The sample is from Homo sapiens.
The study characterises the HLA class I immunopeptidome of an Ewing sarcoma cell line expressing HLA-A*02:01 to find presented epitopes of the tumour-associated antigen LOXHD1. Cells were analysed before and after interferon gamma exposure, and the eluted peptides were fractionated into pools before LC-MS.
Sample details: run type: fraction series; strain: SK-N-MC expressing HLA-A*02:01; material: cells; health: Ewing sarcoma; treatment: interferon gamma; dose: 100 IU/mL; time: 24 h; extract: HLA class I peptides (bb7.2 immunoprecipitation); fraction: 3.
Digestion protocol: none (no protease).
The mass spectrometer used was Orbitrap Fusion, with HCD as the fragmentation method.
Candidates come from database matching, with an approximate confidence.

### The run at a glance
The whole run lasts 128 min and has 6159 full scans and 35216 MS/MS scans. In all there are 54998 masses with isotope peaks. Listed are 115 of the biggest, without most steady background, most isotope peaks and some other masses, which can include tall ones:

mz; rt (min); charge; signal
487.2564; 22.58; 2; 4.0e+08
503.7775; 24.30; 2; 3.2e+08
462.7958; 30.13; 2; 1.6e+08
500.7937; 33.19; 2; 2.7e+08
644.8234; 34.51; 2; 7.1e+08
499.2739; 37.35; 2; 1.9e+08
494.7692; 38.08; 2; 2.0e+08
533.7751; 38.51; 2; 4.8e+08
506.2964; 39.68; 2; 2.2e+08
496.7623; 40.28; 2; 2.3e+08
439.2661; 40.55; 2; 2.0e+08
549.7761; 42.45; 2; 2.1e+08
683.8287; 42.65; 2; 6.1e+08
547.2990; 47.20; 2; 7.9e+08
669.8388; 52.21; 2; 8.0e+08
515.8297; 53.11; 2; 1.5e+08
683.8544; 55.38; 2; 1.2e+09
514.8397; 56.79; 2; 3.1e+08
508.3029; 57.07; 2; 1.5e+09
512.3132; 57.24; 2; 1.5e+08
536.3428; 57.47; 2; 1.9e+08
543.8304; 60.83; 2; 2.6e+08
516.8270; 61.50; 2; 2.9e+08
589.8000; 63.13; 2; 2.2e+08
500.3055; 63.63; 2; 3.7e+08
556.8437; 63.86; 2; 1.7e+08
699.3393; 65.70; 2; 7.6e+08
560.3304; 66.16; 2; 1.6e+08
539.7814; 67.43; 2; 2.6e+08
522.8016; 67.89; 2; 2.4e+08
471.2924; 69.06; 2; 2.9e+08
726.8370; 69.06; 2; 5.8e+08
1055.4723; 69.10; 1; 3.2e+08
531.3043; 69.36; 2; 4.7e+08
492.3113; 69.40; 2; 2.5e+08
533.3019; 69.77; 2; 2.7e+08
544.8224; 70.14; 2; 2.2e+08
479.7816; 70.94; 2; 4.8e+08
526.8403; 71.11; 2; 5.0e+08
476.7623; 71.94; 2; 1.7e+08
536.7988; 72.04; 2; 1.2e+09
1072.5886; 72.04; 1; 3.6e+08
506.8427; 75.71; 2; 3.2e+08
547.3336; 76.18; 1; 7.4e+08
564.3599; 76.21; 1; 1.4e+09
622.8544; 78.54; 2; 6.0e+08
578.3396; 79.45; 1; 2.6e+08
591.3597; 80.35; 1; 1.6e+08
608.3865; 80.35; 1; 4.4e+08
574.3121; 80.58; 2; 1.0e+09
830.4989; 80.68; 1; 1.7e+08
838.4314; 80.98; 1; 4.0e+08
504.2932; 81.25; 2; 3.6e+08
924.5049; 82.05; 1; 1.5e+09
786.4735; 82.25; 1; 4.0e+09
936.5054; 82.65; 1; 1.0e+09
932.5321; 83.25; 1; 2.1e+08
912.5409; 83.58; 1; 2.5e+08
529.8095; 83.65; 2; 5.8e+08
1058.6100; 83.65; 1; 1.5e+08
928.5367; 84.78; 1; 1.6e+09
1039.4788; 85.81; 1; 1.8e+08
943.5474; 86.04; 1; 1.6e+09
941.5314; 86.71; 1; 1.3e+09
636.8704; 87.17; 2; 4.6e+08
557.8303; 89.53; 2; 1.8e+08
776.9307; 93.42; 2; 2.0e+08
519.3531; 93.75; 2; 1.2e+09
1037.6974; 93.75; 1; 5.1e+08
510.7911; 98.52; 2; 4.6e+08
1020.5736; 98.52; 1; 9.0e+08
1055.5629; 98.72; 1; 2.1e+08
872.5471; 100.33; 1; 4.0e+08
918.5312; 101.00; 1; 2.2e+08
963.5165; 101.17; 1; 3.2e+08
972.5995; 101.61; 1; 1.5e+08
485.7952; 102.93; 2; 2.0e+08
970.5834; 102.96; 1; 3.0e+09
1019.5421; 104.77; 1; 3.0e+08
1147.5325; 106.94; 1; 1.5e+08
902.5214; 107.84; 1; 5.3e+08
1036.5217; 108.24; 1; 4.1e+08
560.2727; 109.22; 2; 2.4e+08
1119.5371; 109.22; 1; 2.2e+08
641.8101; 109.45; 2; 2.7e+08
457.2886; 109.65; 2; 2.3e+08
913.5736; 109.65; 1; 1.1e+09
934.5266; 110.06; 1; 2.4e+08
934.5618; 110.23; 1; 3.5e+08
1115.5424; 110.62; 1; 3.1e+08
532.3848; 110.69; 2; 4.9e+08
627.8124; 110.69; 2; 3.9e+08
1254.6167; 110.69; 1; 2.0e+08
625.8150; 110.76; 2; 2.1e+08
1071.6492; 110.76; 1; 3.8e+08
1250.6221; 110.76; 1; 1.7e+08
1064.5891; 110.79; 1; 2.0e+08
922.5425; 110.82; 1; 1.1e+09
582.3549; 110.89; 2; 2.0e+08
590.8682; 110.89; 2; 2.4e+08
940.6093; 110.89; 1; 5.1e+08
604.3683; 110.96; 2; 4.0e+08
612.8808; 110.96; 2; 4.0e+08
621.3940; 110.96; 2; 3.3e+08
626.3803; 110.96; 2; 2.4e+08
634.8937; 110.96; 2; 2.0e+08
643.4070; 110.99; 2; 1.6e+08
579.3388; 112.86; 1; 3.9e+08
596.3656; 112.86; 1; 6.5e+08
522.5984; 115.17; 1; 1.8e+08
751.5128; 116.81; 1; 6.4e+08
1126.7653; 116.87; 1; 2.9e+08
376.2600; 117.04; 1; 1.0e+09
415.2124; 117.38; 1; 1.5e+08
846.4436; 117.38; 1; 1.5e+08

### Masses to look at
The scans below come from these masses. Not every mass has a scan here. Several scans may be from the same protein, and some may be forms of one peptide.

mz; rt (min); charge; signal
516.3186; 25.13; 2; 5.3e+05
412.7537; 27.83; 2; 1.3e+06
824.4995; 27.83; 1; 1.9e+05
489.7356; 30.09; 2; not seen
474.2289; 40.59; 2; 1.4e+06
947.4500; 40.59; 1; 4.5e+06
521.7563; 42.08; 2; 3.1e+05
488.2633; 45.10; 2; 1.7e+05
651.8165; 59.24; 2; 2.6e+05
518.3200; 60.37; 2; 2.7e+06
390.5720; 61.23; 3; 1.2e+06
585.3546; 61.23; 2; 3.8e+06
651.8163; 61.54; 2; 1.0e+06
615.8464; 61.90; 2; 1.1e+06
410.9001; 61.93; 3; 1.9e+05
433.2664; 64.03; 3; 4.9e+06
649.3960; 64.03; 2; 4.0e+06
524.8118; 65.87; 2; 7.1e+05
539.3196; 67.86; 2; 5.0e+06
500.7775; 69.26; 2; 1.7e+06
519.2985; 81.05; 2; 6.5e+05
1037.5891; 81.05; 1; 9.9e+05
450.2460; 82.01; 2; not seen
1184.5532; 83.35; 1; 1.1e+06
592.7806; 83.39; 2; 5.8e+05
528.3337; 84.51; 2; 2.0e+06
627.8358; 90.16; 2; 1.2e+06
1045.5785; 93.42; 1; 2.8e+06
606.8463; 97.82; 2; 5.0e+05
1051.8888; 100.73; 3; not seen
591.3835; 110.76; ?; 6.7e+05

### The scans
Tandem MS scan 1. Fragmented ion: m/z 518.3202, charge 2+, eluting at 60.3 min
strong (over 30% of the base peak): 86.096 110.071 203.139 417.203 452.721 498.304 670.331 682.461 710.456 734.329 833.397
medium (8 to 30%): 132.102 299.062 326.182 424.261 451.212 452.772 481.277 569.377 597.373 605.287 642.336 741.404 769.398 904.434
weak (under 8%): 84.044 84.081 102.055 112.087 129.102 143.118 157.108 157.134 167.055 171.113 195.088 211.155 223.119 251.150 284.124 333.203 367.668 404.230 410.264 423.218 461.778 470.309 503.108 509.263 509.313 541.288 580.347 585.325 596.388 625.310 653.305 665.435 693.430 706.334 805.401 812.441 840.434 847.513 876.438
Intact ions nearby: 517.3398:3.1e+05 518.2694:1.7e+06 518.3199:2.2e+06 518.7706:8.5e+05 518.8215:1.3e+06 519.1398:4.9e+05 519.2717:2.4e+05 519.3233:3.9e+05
Proposed sequence: RVIEVLHGL (0.98)
Peak labels:
immonium E-H2O: 84.044
immonium L/I: 86.096
immonium E: 102.055
immonium H: 110.071
immonium R-NH3: 112.087
y1: 132.102
y2-H2O: 171.113
y3: 326.182
b7²⁺: 424.261
b8²⁺: 452.772
a4: 470.309
b4-NH3: 481.277
b4: 498.304
precursor-H2O²⁺: 509.313
a5: 569.377
b5-NH3: 580.347
b5: 597.373
a6: 682.461
b6-NH3: 693.430
b6: 710.456
b7: 847.513
Probably co-isolated: RM[+15.9949]FPGEVAL (2+, m/z 518.27): y2 203.139, b3 451.212, y6 585.325, b5 605.287, b6 734.329, b7 833.397, b8 904.434

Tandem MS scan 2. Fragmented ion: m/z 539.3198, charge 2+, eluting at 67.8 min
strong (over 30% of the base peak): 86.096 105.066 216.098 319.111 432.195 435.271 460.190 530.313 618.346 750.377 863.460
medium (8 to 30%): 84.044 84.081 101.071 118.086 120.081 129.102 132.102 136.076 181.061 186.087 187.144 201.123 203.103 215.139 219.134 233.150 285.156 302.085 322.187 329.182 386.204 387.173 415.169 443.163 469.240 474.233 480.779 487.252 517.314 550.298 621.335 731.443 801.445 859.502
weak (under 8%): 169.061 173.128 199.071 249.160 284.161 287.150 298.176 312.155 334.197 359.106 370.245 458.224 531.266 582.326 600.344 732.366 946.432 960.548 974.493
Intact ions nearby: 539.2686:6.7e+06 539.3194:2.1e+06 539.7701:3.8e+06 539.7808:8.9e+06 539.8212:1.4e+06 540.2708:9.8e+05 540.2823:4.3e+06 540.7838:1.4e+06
Proposed sequence: KQLFTLQTV (0.99)
Peak labels:
immonium Q-NH3: 84.044
immonium K-NH3: 84.081
immonium L/I: 86.096
immonium Q: 101.071
y1: 118.086
immonium F: 120.081
y2-H2O: 201.123
y2: 219.134
y3-H2O: 329.182
b3: 370.245
b8²⁺: 480.779
b4: 517.314
precursor-H2O²⁺: 530.313
b6: 731.443
b7: 859.502
b8: 960.548
Probably co-isolated: SQIEADFRL (2+, m/z 539.78): y1 132.102, b2 216.098, y3 435.271, b4 458.224, y4 550.298, y5 621.335, y6 750.377, y7 863.460

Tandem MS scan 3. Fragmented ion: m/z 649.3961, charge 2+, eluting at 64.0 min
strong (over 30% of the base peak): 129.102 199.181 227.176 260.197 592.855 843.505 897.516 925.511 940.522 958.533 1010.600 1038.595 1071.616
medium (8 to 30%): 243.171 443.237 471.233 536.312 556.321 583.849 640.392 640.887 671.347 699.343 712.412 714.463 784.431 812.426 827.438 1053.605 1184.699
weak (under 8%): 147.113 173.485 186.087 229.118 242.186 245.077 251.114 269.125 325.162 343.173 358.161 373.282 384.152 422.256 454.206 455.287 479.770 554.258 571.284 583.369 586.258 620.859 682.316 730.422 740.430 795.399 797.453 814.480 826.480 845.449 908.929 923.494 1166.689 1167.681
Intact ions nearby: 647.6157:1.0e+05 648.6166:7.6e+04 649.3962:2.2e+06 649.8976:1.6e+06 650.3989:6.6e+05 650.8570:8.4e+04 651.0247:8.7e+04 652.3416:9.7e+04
Proposed sequence: ILLDERGQIKL (0.99)
Peak labels:
int GQ: 186.087
a2: 199.181
b2: 227.176
int LD: 229.118
y2-H2O: 242.186
y2-NH3: 243.171
int DE: 245.077
y2: 260.197
int ERG-H2O: 325.162
int ERG: 343.173
int LDE: 358.161
y3: 373.282
y7²⁺: 422.256
b4: 455.287
int ERGQ: 471.233
y8²⁺: 479.770
y9²⁺: 536.312
b10²⁺: 583.849
y10²⁺: 592.855
precursor-H2O²⁺: 640.392
precursor-NH3²⁺: 640.887
y6: 714.463
b6: 740.430
b7: 797.453
y7-NH3: 826.480
y7: 843.505
a8: 897.516
b8: 925.511
y8-H2O: 940.522
y8: 958.533
a9: 1010.600
b9: 1038.595
y9-H2O: 1053.605
y9: 1071.616
b10: 1166.689
y10-NH3: 1167.681
y10: 1184.699

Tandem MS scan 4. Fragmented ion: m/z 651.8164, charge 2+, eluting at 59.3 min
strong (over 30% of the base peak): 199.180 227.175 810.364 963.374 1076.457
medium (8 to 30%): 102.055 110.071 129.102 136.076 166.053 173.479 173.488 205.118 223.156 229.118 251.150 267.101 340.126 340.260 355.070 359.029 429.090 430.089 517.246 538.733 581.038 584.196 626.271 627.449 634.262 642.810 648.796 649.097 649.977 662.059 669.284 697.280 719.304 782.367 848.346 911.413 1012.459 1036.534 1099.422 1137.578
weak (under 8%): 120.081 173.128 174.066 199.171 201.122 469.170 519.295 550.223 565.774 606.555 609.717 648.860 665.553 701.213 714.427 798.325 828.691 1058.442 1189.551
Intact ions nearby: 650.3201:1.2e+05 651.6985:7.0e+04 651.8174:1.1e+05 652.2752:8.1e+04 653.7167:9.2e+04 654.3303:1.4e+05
Proposed sequence: LILDESDHITM[+15.9949] (0.99)
Peak labels:
immonium E: 102.055
immonium H: 110.071
y1: 166.053
a2: 199.180
int LD-CO: 201.122
int HI-CO: 223.156
b2: 227.175
int LD: 229.118
int HI: 251.150
y2: 267.101
int SDH: 340.126
b3: 340.260
int ESDH: 469.170
y4: 517.246
y9²⁺: 538.733
precursor-H2O²⁺: 642.810
y6: 719.304
y7: 848.346
y8: 963.374
y9-CH4SO: 1012.459
b9: 1036.534
y9-H2O: 1058.442
y9: 1076.457
b10: 1137.578
y10: 1189.551

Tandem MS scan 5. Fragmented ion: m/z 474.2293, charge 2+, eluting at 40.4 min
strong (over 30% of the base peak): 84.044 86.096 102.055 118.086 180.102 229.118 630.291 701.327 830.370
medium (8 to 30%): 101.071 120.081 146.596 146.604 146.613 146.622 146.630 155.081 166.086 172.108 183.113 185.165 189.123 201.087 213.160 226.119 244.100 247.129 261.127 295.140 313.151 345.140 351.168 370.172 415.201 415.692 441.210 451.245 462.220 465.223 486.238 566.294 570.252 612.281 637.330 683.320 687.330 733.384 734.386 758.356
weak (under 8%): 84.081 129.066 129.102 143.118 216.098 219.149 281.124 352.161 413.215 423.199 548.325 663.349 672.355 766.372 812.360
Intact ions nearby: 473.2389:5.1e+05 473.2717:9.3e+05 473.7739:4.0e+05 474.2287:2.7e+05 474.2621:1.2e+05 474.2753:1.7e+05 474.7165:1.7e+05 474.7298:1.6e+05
Proposed sequence: LM[+15.9949]PGASGAEV (0.99)
Peak labels:
immonium E-H2O: 84.044
immonium L/I: 86.096
int GA-CO: 101.071
immonium E: 102.055
y1: 118.086
int GA: 129.066
int PG: 155.081
int AE: 201.087
int GAS: 216.098
int PGA: 226.119
y2-H2O: 229.118
y2: 247.129
b2: 261.127
int PGAS: 313.151
int SGAE: 345.140
int PGASG: 370.172
b4: 415.201
int PGASGA: 441.210
y5: 462.220
precursor-H2O²⁺: 465.223
b5: 486.238
b7-CH4SO: 566.294
b7-H2O: 612.281
b7: 630.291
b8-CH4SO: 637.330
b8-H2O: 683.320
y8: 687.330
b8: 701.327
b9-CH4SO: 766.372
b9-H2O: 812.360
b9: 830.370

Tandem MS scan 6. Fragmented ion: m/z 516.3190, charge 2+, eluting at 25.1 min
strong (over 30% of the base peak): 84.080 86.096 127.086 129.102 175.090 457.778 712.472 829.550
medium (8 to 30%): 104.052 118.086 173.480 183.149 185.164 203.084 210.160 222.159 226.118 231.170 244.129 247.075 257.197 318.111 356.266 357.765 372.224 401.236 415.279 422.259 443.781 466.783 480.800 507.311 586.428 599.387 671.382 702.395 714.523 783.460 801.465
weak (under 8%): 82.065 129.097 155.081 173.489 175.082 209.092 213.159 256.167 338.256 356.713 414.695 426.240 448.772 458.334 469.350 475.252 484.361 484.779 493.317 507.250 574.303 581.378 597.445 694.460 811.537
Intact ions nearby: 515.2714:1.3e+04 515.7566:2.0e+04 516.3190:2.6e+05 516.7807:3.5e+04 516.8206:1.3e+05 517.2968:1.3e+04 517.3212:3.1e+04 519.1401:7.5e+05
Proposed sequence: AMDKKKVLV (0.99)
Peak labels:
immonium K-NH3: 84.080
immonium L/I: 86.096
immonium M: 104.052
y1: 118.086
a2: 175.090
b2: 203.084
y2-H2O: 213.159
y2: 231.170
int DK: 244.129
int MD: 247.075
int KK: 257.197
b3: 318.111
int KKV: 356.266
y6²⁺: 357.765
int DKK: 372.224
b7²⁺: 401.236
y7²⁺: 415.279
b8-H2O²⁺: 448.772
b8²⁺: 457.778
y4: 458.334
int KKVL: 469.350
y8²⁺: 480.800
int KKKV: 484.361
precursor-H2O²⁺: 507.311
b5: 574.303
y5: 586.428
b6: 702.395
y6: 714.523
b7-H2O: 783.460
b7: 801.465
y7-H2O: 811.537
y7: 829.550

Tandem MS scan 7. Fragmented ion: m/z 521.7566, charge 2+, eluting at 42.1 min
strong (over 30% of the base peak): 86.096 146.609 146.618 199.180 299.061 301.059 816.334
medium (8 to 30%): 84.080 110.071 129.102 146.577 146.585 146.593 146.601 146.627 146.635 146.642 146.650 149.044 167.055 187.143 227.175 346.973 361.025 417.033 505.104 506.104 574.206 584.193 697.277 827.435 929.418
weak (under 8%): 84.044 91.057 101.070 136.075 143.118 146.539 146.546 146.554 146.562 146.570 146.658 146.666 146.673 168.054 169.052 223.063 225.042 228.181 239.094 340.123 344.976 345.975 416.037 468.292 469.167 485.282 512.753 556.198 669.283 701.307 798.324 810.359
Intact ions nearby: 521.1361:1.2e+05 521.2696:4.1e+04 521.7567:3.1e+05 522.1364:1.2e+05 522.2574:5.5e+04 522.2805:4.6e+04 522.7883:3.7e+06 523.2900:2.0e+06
Compared with scan 4, this peptide measures about 260.12 Da lighter. Shared peaks include that scan's b2. Shifted by that mass: scan 4's y9 to 816.334 (y7 here), y10 to 929.418 (y8 here).
Proposed sequence: ILDESDHIT (0.90)
Peak labels:
immonium E-H2O: 84.044
immonium L/I: 86.096
immonium H: 110.071
a2: 199.180
b2: 227.175
int SDH: 340.123
int ESDH: 469.167
precursor-H2O²⁺: 512.753
y6: 701.307
y7-H2O: 798.324
b7: 810.359
y7: 816.334
y8: 929.418

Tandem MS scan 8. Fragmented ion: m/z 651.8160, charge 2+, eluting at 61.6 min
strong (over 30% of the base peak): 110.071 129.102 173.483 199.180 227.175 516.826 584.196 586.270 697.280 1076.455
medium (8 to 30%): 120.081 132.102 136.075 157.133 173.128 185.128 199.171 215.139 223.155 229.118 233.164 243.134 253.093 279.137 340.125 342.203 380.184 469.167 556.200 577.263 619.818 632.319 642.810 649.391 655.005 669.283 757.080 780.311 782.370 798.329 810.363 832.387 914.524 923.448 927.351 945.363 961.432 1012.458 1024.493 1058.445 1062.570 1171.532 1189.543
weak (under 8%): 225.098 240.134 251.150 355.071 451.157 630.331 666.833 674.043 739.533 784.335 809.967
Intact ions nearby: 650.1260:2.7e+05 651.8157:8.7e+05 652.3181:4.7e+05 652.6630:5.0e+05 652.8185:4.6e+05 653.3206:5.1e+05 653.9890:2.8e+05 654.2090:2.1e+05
Compared with scan 7, this peptide measures about 260.12 Da heavier. The peaks in common include that scan's b2 and b7. Shifted by that mass: that scan's y6 to 961.432 (y8 here), y7 to 1076.455 (y9 here), y8 to 1189.543 (y10 here).
Proposed sequence: ILDESDHITM[+15.9949]I (0.99)
Peak labels:
immonium H: 110.071
y1: 132.102
a2: 199.180
y2-CH4SO: 215.139
int HI-CO: 223.155
int DH-CO: 225.098
b2: 227.175
int LD: 229.118
int HI: 251.150
int DH: 253.093
y2: 279.137
int SDH: 340.125
b3: 342.203
y3: 380.184
int ESDH: 469.167
b10-H2O²⁺: 577.263
b10²⁺: 586.270
precursor-CH4SO²⁺: 619.818
y5: 630.331
precursor-H2O²⁺: 642.810
a7: 782.370
b7: 810.363
y7: 832.387
b8: 923.448
y8: 961.432
y9-CH4SO: 1012.458
b9: 1024.493
y9-H2O: 1058.445
y9: 1076.455
b10: 1171.532
y10: 1189.543

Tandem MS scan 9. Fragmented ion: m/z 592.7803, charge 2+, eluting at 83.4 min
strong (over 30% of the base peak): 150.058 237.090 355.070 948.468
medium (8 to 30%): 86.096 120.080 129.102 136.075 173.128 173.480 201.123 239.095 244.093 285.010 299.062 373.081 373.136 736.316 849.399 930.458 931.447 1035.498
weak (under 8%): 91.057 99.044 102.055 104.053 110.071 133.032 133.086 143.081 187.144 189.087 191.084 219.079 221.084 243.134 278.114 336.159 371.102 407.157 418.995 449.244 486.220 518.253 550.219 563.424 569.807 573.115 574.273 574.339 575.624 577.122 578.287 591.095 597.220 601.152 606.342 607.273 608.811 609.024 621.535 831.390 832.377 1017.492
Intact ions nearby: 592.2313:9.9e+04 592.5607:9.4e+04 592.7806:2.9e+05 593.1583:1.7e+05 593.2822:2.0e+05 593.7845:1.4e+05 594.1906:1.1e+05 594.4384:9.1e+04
Proposed sequence: SLYNEELVSM (0.99)
Peak labels:
immonium L/I: 86.096
immonium E: 102.055
immonium M: 104.053
immonium Y: 136.075
y1: 150.058
a2: 173.128
b2: 201.123
y2-H2O: 219.079
y2: 237.090
int EL: 243.134
int NE: 244.093
int YN: 278.114
y3: 336.159
int NEE: 373.136
int YNE: 407.157
y4: 449.244
int NEEL: 486.220
y5: 578.287
b5: 607.273
b6: 736.316
b7-H2O: 831.390
b7-NH3: 832.377
b7: 849.399
b8-H2O: 930.458
b8-NH3: 931.447
b8: 948.468
b9-H2O: 1017.492
b9: 1035.498

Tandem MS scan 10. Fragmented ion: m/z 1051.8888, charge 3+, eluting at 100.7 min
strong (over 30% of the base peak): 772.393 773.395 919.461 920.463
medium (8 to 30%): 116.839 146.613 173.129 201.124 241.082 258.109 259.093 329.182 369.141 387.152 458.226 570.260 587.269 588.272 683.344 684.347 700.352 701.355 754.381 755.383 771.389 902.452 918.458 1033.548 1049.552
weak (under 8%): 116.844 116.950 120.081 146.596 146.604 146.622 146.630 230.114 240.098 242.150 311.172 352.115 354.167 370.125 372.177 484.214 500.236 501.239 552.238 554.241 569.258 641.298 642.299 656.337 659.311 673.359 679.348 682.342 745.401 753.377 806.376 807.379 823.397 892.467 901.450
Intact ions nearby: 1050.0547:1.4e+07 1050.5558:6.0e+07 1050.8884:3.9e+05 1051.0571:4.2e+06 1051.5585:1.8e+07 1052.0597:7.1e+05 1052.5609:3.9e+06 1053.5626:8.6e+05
Proposed sequence: none found

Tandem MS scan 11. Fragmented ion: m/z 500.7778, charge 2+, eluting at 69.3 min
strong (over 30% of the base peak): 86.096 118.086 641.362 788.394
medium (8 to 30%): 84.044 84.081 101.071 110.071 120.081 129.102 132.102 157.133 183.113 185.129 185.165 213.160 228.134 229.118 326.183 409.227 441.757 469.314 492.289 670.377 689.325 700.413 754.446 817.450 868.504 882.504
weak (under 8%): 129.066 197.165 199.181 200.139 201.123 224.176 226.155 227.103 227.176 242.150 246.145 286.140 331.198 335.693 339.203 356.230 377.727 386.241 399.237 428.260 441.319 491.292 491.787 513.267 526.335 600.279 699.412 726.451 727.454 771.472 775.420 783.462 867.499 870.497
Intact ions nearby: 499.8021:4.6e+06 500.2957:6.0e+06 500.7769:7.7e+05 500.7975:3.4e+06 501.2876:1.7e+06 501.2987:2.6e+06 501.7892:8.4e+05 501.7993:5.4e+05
Proposed sequence: VIVDTFHGL (0.75); alternatively none of these (0.25)
Peak labels:
immonium L/I: 86.096
immonium H: 110.071
immonium F: 120.081
y1: 132.102
a2: 185.165
b2: 213.160
y3: 326.183
y6: 689.325
y7: 788.394
Probably co-isolated: KLNIGDLQV (2+, m/z 500.30): y1 118.086, y2 246.145, b3 356.230, b4 469.314, b5 526.335, b6 641.362, b7 754.446, b8 882.504

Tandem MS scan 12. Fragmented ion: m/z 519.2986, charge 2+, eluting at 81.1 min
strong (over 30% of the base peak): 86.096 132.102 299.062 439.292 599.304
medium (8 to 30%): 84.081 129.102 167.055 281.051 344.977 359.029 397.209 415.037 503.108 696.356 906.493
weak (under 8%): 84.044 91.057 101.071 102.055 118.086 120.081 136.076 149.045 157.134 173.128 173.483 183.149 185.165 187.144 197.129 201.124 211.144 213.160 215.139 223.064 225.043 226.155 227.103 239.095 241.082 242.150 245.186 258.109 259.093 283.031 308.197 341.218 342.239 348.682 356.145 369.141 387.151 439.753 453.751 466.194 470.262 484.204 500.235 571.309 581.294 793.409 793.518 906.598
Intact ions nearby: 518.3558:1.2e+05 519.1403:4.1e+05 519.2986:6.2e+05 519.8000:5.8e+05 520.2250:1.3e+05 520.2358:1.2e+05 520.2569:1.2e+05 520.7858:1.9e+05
Proposed sequence: VLQEEPPLL (0.99)
Peak labels:
immonium E-H2O: 84.044
immonium L/I: 86.096
immonium Q: 101.071
immonium E: 102.055
y1: 132.102
int PL-CO: 183.149
a2: 185.165
int PL: 211.144
b2: 213.160
int EP: 227.103
int EE-H2O: 241.082
int LQ: 242.150
y2: 245.186
int QE: 258.109
int EE: 259.093
int PPL: 308.197
b3: 341.218
y3: 342.239
int EEP: 356.145
int QEE-H2O: 369.141
int QEE: 387.151
y4: 439.292
b4: 470.262
int QEEP: 484.204
int LQEE: 500.235
a5: 571.309
b5-H2O: 581.294
b5: 599.304
b6: 696.356
b7: 793.409
b8: 906.493

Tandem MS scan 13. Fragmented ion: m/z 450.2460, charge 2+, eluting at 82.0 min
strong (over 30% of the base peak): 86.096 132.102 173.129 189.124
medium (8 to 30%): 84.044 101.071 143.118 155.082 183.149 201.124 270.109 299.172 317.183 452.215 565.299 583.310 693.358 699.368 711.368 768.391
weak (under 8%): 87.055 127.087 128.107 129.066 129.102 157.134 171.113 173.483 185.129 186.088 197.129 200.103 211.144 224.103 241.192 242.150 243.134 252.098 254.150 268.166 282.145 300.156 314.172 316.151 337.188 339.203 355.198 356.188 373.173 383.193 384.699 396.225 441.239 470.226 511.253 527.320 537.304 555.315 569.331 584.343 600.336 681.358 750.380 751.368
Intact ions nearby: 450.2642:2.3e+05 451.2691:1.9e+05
Proposed sequence: SLDGPLQGL (0.99)
Peak labels:
immonium Q-NH3: 84.044
immonium L/I: 86.096
immonium Q: 101.071
int GP-CO: 127.087
y1: 132.102
int GP: 155.082
y2-H2O: 171.113
a2: 173.129
int PL-CO: 183.149
int QG: 186.088
y2: 189.124
b2: 201.124
int PL: 211.144
int LQ: 242.150
int GPL: 268.166
int DGP: 270.109
y3-H2O: 299.172
y3-NH3: 300.156
b3: 316.151
y3: 317.183
int PLQ: 339.203
b4: 373.173
int LDGP: 383.193
int GPLQ: 396.225
precursor-H2O²⁺: 441.239
b5-H2O: 452.215
b5: 470.226
y5: 527.320
a6: 555.315
b6-H2O: 565.299
b6: 583.310
y6: 584.343
y7-H2O: 681.358
b7-H2O: 693.358
y7: 699.368
b7: 711.368
b8-H2O: 750.380
b8-NH3: 751.368
b8: 768.391

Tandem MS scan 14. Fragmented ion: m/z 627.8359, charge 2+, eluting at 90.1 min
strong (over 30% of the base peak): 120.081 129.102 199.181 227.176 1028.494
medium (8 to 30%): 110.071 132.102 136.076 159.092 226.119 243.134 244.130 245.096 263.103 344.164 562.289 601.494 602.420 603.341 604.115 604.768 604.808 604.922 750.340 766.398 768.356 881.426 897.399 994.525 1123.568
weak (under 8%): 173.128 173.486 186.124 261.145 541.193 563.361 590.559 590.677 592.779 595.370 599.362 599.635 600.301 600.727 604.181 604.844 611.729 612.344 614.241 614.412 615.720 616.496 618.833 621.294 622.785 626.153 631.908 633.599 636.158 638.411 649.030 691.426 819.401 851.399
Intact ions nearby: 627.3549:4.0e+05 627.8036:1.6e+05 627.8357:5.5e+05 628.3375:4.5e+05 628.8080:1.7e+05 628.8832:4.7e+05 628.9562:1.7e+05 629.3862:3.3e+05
Proposed sequence: LLFDYDKVEL (0.99)
Peak labels:
immonium F: 120.081
y1: 132.102
immonium Y: 136.076
a2: 199.181
b2: 227.176
y2-H2O: 243.134
y2: 261.145
int FDYD: 541.193
b9²⁺: 562.289
y5: 603.341
precursor-H2O²⁺: 618.833
y6: 766.398
y7: 881.426
b8: 994.525
y8: 1028.494
b9: 1123.568

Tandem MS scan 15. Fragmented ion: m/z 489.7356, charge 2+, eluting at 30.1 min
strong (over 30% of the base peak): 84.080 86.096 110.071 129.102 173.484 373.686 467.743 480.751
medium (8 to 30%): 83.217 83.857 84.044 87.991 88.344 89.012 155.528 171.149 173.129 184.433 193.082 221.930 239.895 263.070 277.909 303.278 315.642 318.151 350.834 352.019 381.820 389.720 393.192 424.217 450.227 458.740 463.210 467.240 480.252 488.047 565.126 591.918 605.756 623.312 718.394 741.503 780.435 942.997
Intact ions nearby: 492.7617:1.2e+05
Proposed sequence: no confident match

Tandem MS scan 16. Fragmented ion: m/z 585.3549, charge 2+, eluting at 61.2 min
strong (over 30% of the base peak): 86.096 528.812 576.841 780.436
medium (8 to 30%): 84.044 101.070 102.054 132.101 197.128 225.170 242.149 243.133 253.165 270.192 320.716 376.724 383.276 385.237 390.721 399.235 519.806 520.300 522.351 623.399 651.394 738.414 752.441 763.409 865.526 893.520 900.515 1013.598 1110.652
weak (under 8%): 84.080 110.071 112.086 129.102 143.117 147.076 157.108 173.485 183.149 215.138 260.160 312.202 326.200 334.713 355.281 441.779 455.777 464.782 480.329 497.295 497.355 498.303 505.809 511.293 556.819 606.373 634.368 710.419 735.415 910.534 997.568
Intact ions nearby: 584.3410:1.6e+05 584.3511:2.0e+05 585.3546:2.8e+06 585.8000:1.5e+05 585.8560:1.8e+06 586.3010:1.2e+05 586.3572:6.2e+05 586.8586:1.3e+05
Proposed sequence: RLLREELQL (0.99)
Peak labels:
immonium E-H2O: 84.044
immonium L/I: 86.096
immonium Q: 101.070
immonium E: 102.054
immonium R-NH3: 112.086
y1: 132.101
y2-H2O: 242.149
y2-NH3: 243.133
b2-NH3: 253.165
y2: 260.160
b2: 270.192
b5-NH3²⁺: 326.200
b5²⁺: 334.713
a3: 355.281
b3: 383.276
b6-NH3²⁺: 390.721
b6²⁺: 399.235
b7²⁺: 455.777
b8-NH3²⁺: 511.293
b8²⁺: 519.806
b4-NH3: 522.351
precursor-NH3²⁺: 576.841
b5-NH3: 651.394
b6-NH3: 780.436
b7-NH3: 893.520
y7: 900.515
y8: 1013.598

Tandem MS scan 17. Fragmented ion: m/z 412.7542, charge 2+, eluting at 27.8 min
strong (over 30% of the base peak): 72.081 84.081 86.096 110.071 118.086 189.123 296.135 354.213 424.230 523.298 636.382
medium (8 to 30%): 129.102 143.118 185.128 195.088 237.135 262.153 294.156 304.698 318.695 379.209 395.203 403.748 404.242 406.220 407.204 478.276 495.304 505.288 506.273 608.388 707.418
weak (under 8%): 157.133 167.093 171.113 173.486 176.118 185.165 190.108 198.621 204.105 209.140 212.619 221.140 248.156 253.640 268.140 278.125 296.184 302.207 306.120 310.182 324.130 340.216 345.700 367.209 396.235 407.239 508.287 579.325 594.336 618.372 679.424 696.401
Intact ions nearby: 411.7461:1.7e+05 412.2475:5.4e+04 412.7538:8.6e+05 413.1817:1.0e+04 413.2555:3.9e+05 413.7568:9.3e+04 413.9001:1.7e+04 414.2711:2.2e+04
Proposed sequence: KTGHVIAV (0.99)
Peak labels:
immonium V: 72.081
immonium K-NH3: 84.081
immonium L/I: 86.096
immonium H: 110.071
y1: 118.086
int IA-CO: 157.133
int GH-CO: 167.093
y2-H2O: 171.113
int IA: 185.128
y2: 189.123
int GH: 195.088
b4-NH3²⁺: 204.105
int HV-CO: 209.140
b4²⁺: 212.619
int HV: 237.135
b5-NH3²⁺: 253.640
b5²⁺: 262.153
int TGH-H2O: 278.125
int GHV: 294.156
int TGH: 296.135
y3: 302.207
b6-NH3²⁺: 310.182
b6²⁺: 318.695
b7-NH3²⁺: 345.700
b7²⁺: 354.213
int TGHV: 395.203
a4: 396.235
precursor-H2O²⁺: 403.748
precursor-NH3²⁺: 404.242
b4-H2O: 406.220
b4-NH3: 407.204
int GHVI: 407.239
b4: 424.230
a5: 495.304
b5-H2O: 505.288
b5-NH3: 506.273
b5: 523.298
a6: 608.388
b6-H2O: 618.372
b6: 636.382
a7: 679.424
y7: 696.401
b7: 707.418

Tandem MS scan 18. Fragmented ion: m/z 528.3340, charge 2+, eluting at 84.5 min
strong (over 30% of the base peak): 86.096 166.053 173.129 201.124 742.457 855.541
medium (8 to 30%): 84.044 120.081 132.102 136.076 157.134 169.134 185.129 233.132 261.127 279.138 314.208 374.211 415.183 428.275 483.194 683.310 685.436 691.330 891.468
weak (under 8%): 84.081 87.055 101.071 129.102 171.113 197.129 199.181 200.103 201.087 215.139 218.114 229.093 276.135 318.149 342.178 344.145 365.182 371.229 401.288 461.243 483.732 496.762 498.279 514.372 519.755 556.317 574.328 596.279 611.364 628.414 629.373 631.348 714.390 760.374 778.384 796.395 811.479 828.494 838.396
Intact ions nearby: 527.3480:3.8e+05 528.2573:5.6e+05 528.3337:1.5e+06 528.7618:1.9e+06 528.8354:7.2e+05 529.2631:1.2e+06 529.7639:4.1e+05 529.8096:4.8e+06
Proposed sequence: SLLGGNIRLL (0.99)
Peak labels:
immonium L/I: 86.096
immonium N: 87.055
y1: 132.102
int LG: 171.113
a2: 173.129
b2: 201.124
int GGN: 229.093
b3: 314.208
int LGGN: 342.178
b4: 371.229
y3: 401.288
y8²⁺: 428.275
y4: 514.372
y5: 628.414
y6: 685.436
y7: 742.457
b8: 811.479
y8: 855.541

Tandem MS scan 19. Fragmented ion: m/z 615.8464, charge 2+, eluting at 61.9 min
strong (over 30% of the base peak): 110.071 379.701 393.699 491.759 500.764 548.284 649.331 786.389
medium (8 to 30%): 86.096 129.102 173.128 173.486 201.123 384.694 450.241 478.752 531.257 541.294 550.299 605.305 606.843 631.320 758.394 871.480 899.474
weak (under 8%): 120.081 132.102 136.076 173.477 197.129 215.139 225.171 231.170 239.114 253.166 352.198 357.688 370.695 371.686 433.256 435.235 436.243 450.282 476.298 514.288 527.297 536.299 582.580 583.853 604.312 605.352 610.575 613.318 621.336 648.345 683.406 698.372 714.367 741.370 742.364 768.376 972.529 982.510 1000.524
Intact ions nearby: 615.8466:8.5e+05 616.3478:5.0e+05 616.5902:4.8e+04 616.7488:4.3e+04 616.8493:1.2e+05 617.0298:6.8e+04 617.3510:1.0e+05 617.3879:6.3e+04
Proposed sequence: RLYDTHITVL (0.99)
Peak labels:
immonium L/I: 86.096
immonium H: 110.071
y1: 132.102
immonium Y: 136.076
int TV-CO: 173.128
int IT-H2O: 197.129
int TV: 201.123
int IT: 215.139
y2: 231.170
int TH: 239.114
b2-NH3: 253.166
int THI: 352.198
b6-H2O²⁺: 384.694
b6²⁺: 393.699
b3: 433.256
b7²⁺: 450.241
b8-H2O²⁺: 491.759
b8²⁺: 500.764
b4-NH3: 531.257
b9-H2O²⁺: 541.294
b4: 548.284
b9²⁺: 550.299
precursor-H2O²⁺: 606.843
a5: 621.336
b5-H2O: 631.320
b5: 649.331
y6: 683.406
a6: 758.394
b6-H2O: 768.376
b6: 786.389
a7: 871.480
b7: 899.474
a8: 972.529
b8-H2O: 982.510
b8: 1000.524

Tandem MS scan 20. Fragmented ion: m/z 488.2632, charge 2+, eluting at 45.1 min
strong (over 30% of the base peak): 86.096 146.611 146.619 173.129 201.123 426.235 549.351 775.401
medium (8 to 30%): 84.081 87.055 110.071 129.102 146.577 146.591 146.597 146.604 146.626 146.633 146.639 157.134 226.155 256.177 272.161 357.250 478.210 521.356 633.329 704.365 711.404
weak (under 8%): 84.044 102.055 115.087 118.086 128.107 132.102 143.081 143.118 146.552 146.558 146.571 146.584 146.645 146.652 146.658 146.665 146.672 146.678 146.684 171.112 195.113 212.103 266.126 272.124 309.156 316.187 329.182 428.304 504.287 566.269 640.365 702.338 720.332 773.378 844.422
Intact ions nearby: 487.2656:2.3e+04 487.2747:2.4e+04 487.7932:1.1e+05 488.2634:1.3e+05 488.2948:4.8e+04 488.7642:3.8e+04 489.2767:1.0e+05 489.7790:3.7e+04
Proposed sequence: SLAAEM[+15.9949]PKL (0.99)
Peak labels:
immonium E-H2O: 84.044
immonium K-NH3: 84.081
immonium L/I: 86.096
immonium E: 102.055
y1: 132.102
a2: 173.129
b2: 201.123
int AAE: 272.124
b3: 272.161
y3: 357.250
y4: 504.287
y5: 633.329
y6-CH4SO: 640.365
y6: 704.365
y7-CH4SO: 711.404
y7: 775.401
b8: 844.422

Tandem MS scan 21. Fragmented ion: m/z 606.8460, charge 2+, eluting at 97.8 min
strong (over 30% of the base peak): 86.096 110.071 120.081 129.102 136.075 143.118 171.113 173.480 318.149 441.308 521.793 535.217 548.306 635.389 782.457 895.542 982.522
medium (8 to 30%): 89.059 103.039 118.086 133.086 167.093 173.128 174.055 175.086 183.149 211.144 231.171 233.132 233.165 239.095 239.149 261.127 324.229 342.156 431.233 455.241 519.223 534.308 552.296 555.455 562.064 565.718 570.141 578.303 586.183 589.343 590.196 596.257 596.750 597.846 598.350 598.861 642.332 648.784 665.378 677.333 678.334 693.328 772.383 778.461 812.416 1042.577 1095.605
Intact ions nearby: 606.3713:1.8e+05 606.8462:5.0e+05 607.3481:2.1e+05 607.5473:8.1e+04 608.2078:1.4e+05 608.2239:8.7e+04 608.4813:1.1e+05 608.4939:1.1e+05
Proposed sequence: GLM[+15.9949]LFGHPLLV (0.99)
Peak labels:
immonium L/I: 86.096
immonium H: 110.071
y1: 118.086
immonium F: 120.081
a2: 143.118
b2: 171.113
int PL-CO: 183.149
int PL: 211.144
y2: 231.171
int LM[+15.9949]-CO: 233.132
int LM[+15.9949]: 261.127
b3: 318.149
int PLL: 324.229
int FGH: 342.156
b4: 431.233
y4: 441.308
int LFGH: 455.241
y9²⁺: 521.793
b10²⁺: 548.306
b5: 578.303
precursor-H2O²⁺: 597.846
precursor-H2O²⁺ 13C: 598.350
y6: 635.389
b7: 772.383
y7: 782.457
y8: 895.542
b9: 982.522
y9: 1042.577
b10: 1095.605

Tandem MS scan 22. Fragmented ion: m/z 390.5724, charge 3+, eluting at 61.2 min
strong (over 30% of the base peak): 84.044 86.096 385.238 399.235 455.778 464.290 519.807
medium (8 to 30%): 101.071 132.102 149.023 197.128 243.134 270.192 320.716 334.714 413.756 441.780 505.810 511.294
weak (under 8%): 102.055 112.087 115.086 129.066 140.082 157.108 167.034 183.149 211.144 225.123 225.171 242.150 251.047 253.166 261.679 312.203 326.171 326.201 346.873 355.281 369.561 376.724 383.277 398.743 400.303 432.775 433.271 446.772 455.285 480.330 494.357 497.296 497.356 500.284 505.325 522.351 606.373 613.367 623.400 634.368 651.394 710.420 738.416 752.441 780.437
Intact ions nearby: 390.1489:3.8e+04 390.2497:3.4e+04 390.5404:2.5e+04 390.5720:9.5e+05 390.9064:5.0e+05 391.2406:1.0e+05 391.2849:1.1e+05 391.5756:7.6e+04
Same neutral mass as scan 16, at another charge and at about the same time. Shared peaks include scan 16's b2, b3, b5²⁺, b6²⁺, b7²⁺, b8²⁺ and y1.
Proposed sequence: RLLREELQL (0.99)
Peak labels:
immonium E-H2O: 84.044
immonium L/I: 86.096
immonium Q: 101.071
immonium E: 102.055
immonium R-NH3: 112.087
y1: 132.102
y2-H2O: 242.150
y2-NH3: 243.134
b2-NH3: 253.166
b4-NH3²⁺: 261.679
b2: 270.192
b5-NH3²⁺: 326.201
b5²⁺: 334.714
a3: 355.281
b3: 383.277
b6²⁺: 399.235
b7-H2O²⁺: 446.772
b7²⁺: 455.778
b8-NH3²⁺: 511.294
b8²⁺: 519.807
b4-NH3: 522.351
b5-NH3: 651.394
b6-NH3: 780.437

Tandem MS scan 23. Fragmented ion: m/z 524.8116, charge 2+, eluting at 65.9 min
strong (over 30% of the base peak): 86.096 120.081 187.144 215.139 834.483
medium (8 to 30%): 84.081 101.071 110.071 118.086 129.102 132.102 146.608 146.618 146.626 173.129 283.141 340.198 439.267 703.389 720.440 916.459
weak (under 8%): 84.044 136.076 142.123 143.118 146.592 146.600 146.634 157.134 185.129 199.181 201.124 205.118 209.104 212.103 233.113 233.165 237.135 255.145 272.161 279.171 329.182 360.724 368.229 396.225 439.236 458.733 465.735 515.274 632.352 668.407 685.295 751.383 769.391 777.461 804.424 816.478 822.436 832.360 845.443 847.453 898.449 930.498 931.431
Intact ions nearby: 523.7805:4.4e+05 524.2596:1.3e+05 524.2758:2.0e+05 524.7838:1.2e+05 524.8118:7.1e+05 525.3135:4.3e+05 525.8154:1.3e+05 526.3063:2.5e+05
Proposed sequence: TLGGPAIVHAL (0.99)
Peak labels:
immonium L/I: 86.096
immonium H: 110.071
y1: 132.102
y2-H2O: 185.129
a2: 187.144
int HA: 209.104
int GGP: 212.103
b2: 215.139
int VH: 237.135
b3: 272.161
int GGPA: 283.141
b4: 329.182
y3: 340.198
y7²⁺: 360.724
y4: 439.267
y7: 720.440
y8: 777.461
y9: 834.483

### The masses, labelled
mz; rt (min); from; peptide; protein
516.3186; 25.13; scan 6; AMDKKKVLV; PSMC5
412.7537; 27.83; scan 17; KTGHVIAV; MAP2K7
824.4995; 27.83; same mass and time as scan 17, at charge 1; KTGHVIAV; MAP2K7
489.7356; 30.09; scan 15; unknown; -
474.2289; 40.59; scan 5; LM[+15.9949]PGASGAEV; PSMC5
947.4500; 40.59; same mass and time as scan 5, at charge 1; LM[+15.9949]PGASGAEV; PSMC5
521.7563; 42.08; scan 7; ILDESDHIT; RIOK2
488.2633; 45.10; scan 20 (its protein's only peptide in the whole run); SLAAEM[+15.9949]PKL; ZNF608 (rests on one peptide)
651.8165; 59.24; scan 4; LILDESDHITM[+15.9949]; RIOK2
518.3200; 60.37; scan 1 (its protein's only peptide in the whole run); RVIEVLHGL; PHF20 (rests on one peptide)
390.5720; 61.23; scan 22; RLLREELQL; PSMC5
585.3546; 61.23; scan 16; RLLREELQL; PSMC5
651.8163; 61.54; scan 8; ILDESDHITM[+15.9949]I; RIOK2
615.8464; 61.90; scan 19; RLYDTHITVL; USP11
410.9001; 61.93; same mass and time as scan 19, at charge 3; RLYDTHITVL; USP11
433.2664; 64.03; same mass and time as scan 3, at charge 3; ILLDERGQIKL; MAP2K7
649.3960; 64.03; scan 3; ILLDERGQIKL; MAP2K7
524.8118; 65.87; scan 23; TLGGPAIVHAL; ACSL3
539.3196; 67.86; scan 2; KQLFTLQTV; USP11
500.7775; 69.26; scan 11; VIVDTFHGL (uncertain); USP11 (or a close relative), if the peptide is right
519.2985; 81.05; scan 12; VLQEEPPLL; MAP2K7
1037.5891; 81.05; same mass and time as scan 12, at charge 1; VLQEEPPLL; MAP2K7
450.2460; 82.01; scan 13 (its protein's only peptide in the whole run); SLDGPLQGL; GPAA1 (rests on one peptide)
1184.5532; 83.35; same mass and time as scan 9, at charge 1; SLYNEELVSM; ASS1
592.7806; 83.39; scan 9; SLYNEELVSM; ASS1
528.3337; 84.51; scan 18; SLLGGNIRLL; ACSL3
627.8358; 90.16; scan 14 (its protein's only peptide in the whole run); LLFDYDKVEL; UBA5 (rests on one peptide)
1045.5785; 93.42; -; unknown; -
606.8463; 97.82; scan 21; GLM[+15.9949]LFGHPLLV; USP11
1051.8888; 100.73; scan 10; unknown; -
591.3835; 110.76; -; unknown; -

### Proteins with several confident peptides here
- Scans 2, 19 and 21: 3 peptides of Ubiquitin carboxyl-terminal hydrolase 11 (USP11, P51784). These scans cover residues 253-262, 609-619 and 714-722 of its 963 residues. Scan 11 may belong here too.
- Scans 3, 12 and 17: 3 peptides of Dual specificity mitogen-activated protein kinase kinase 7 (MAP2K7, O14733). These scans cover residues 141-148, 249-259 and 335-343 of its 419 residues.
- Scans 4, 7 and 8: 3 peptides of Serine/threonine-protein kinase RIO2 (RIOK2, Q9BVS4). These scans cover residues 234-245 of its 552 residues.
- Scans 5, 6, 16 and 22: 3 peptides of 26S proteasome regulatory subunit 8 (PSMC5, P62195). These scans cover residues 57-65, 79-87 and 350-359 of its 406 residues.
- Scans 18 and 23: 2 peptides of Fatty acid CoA ligase Acsl3 (ACSL3, O95573). These scans cover residues 192-202 and 439-448 of its 720 residues.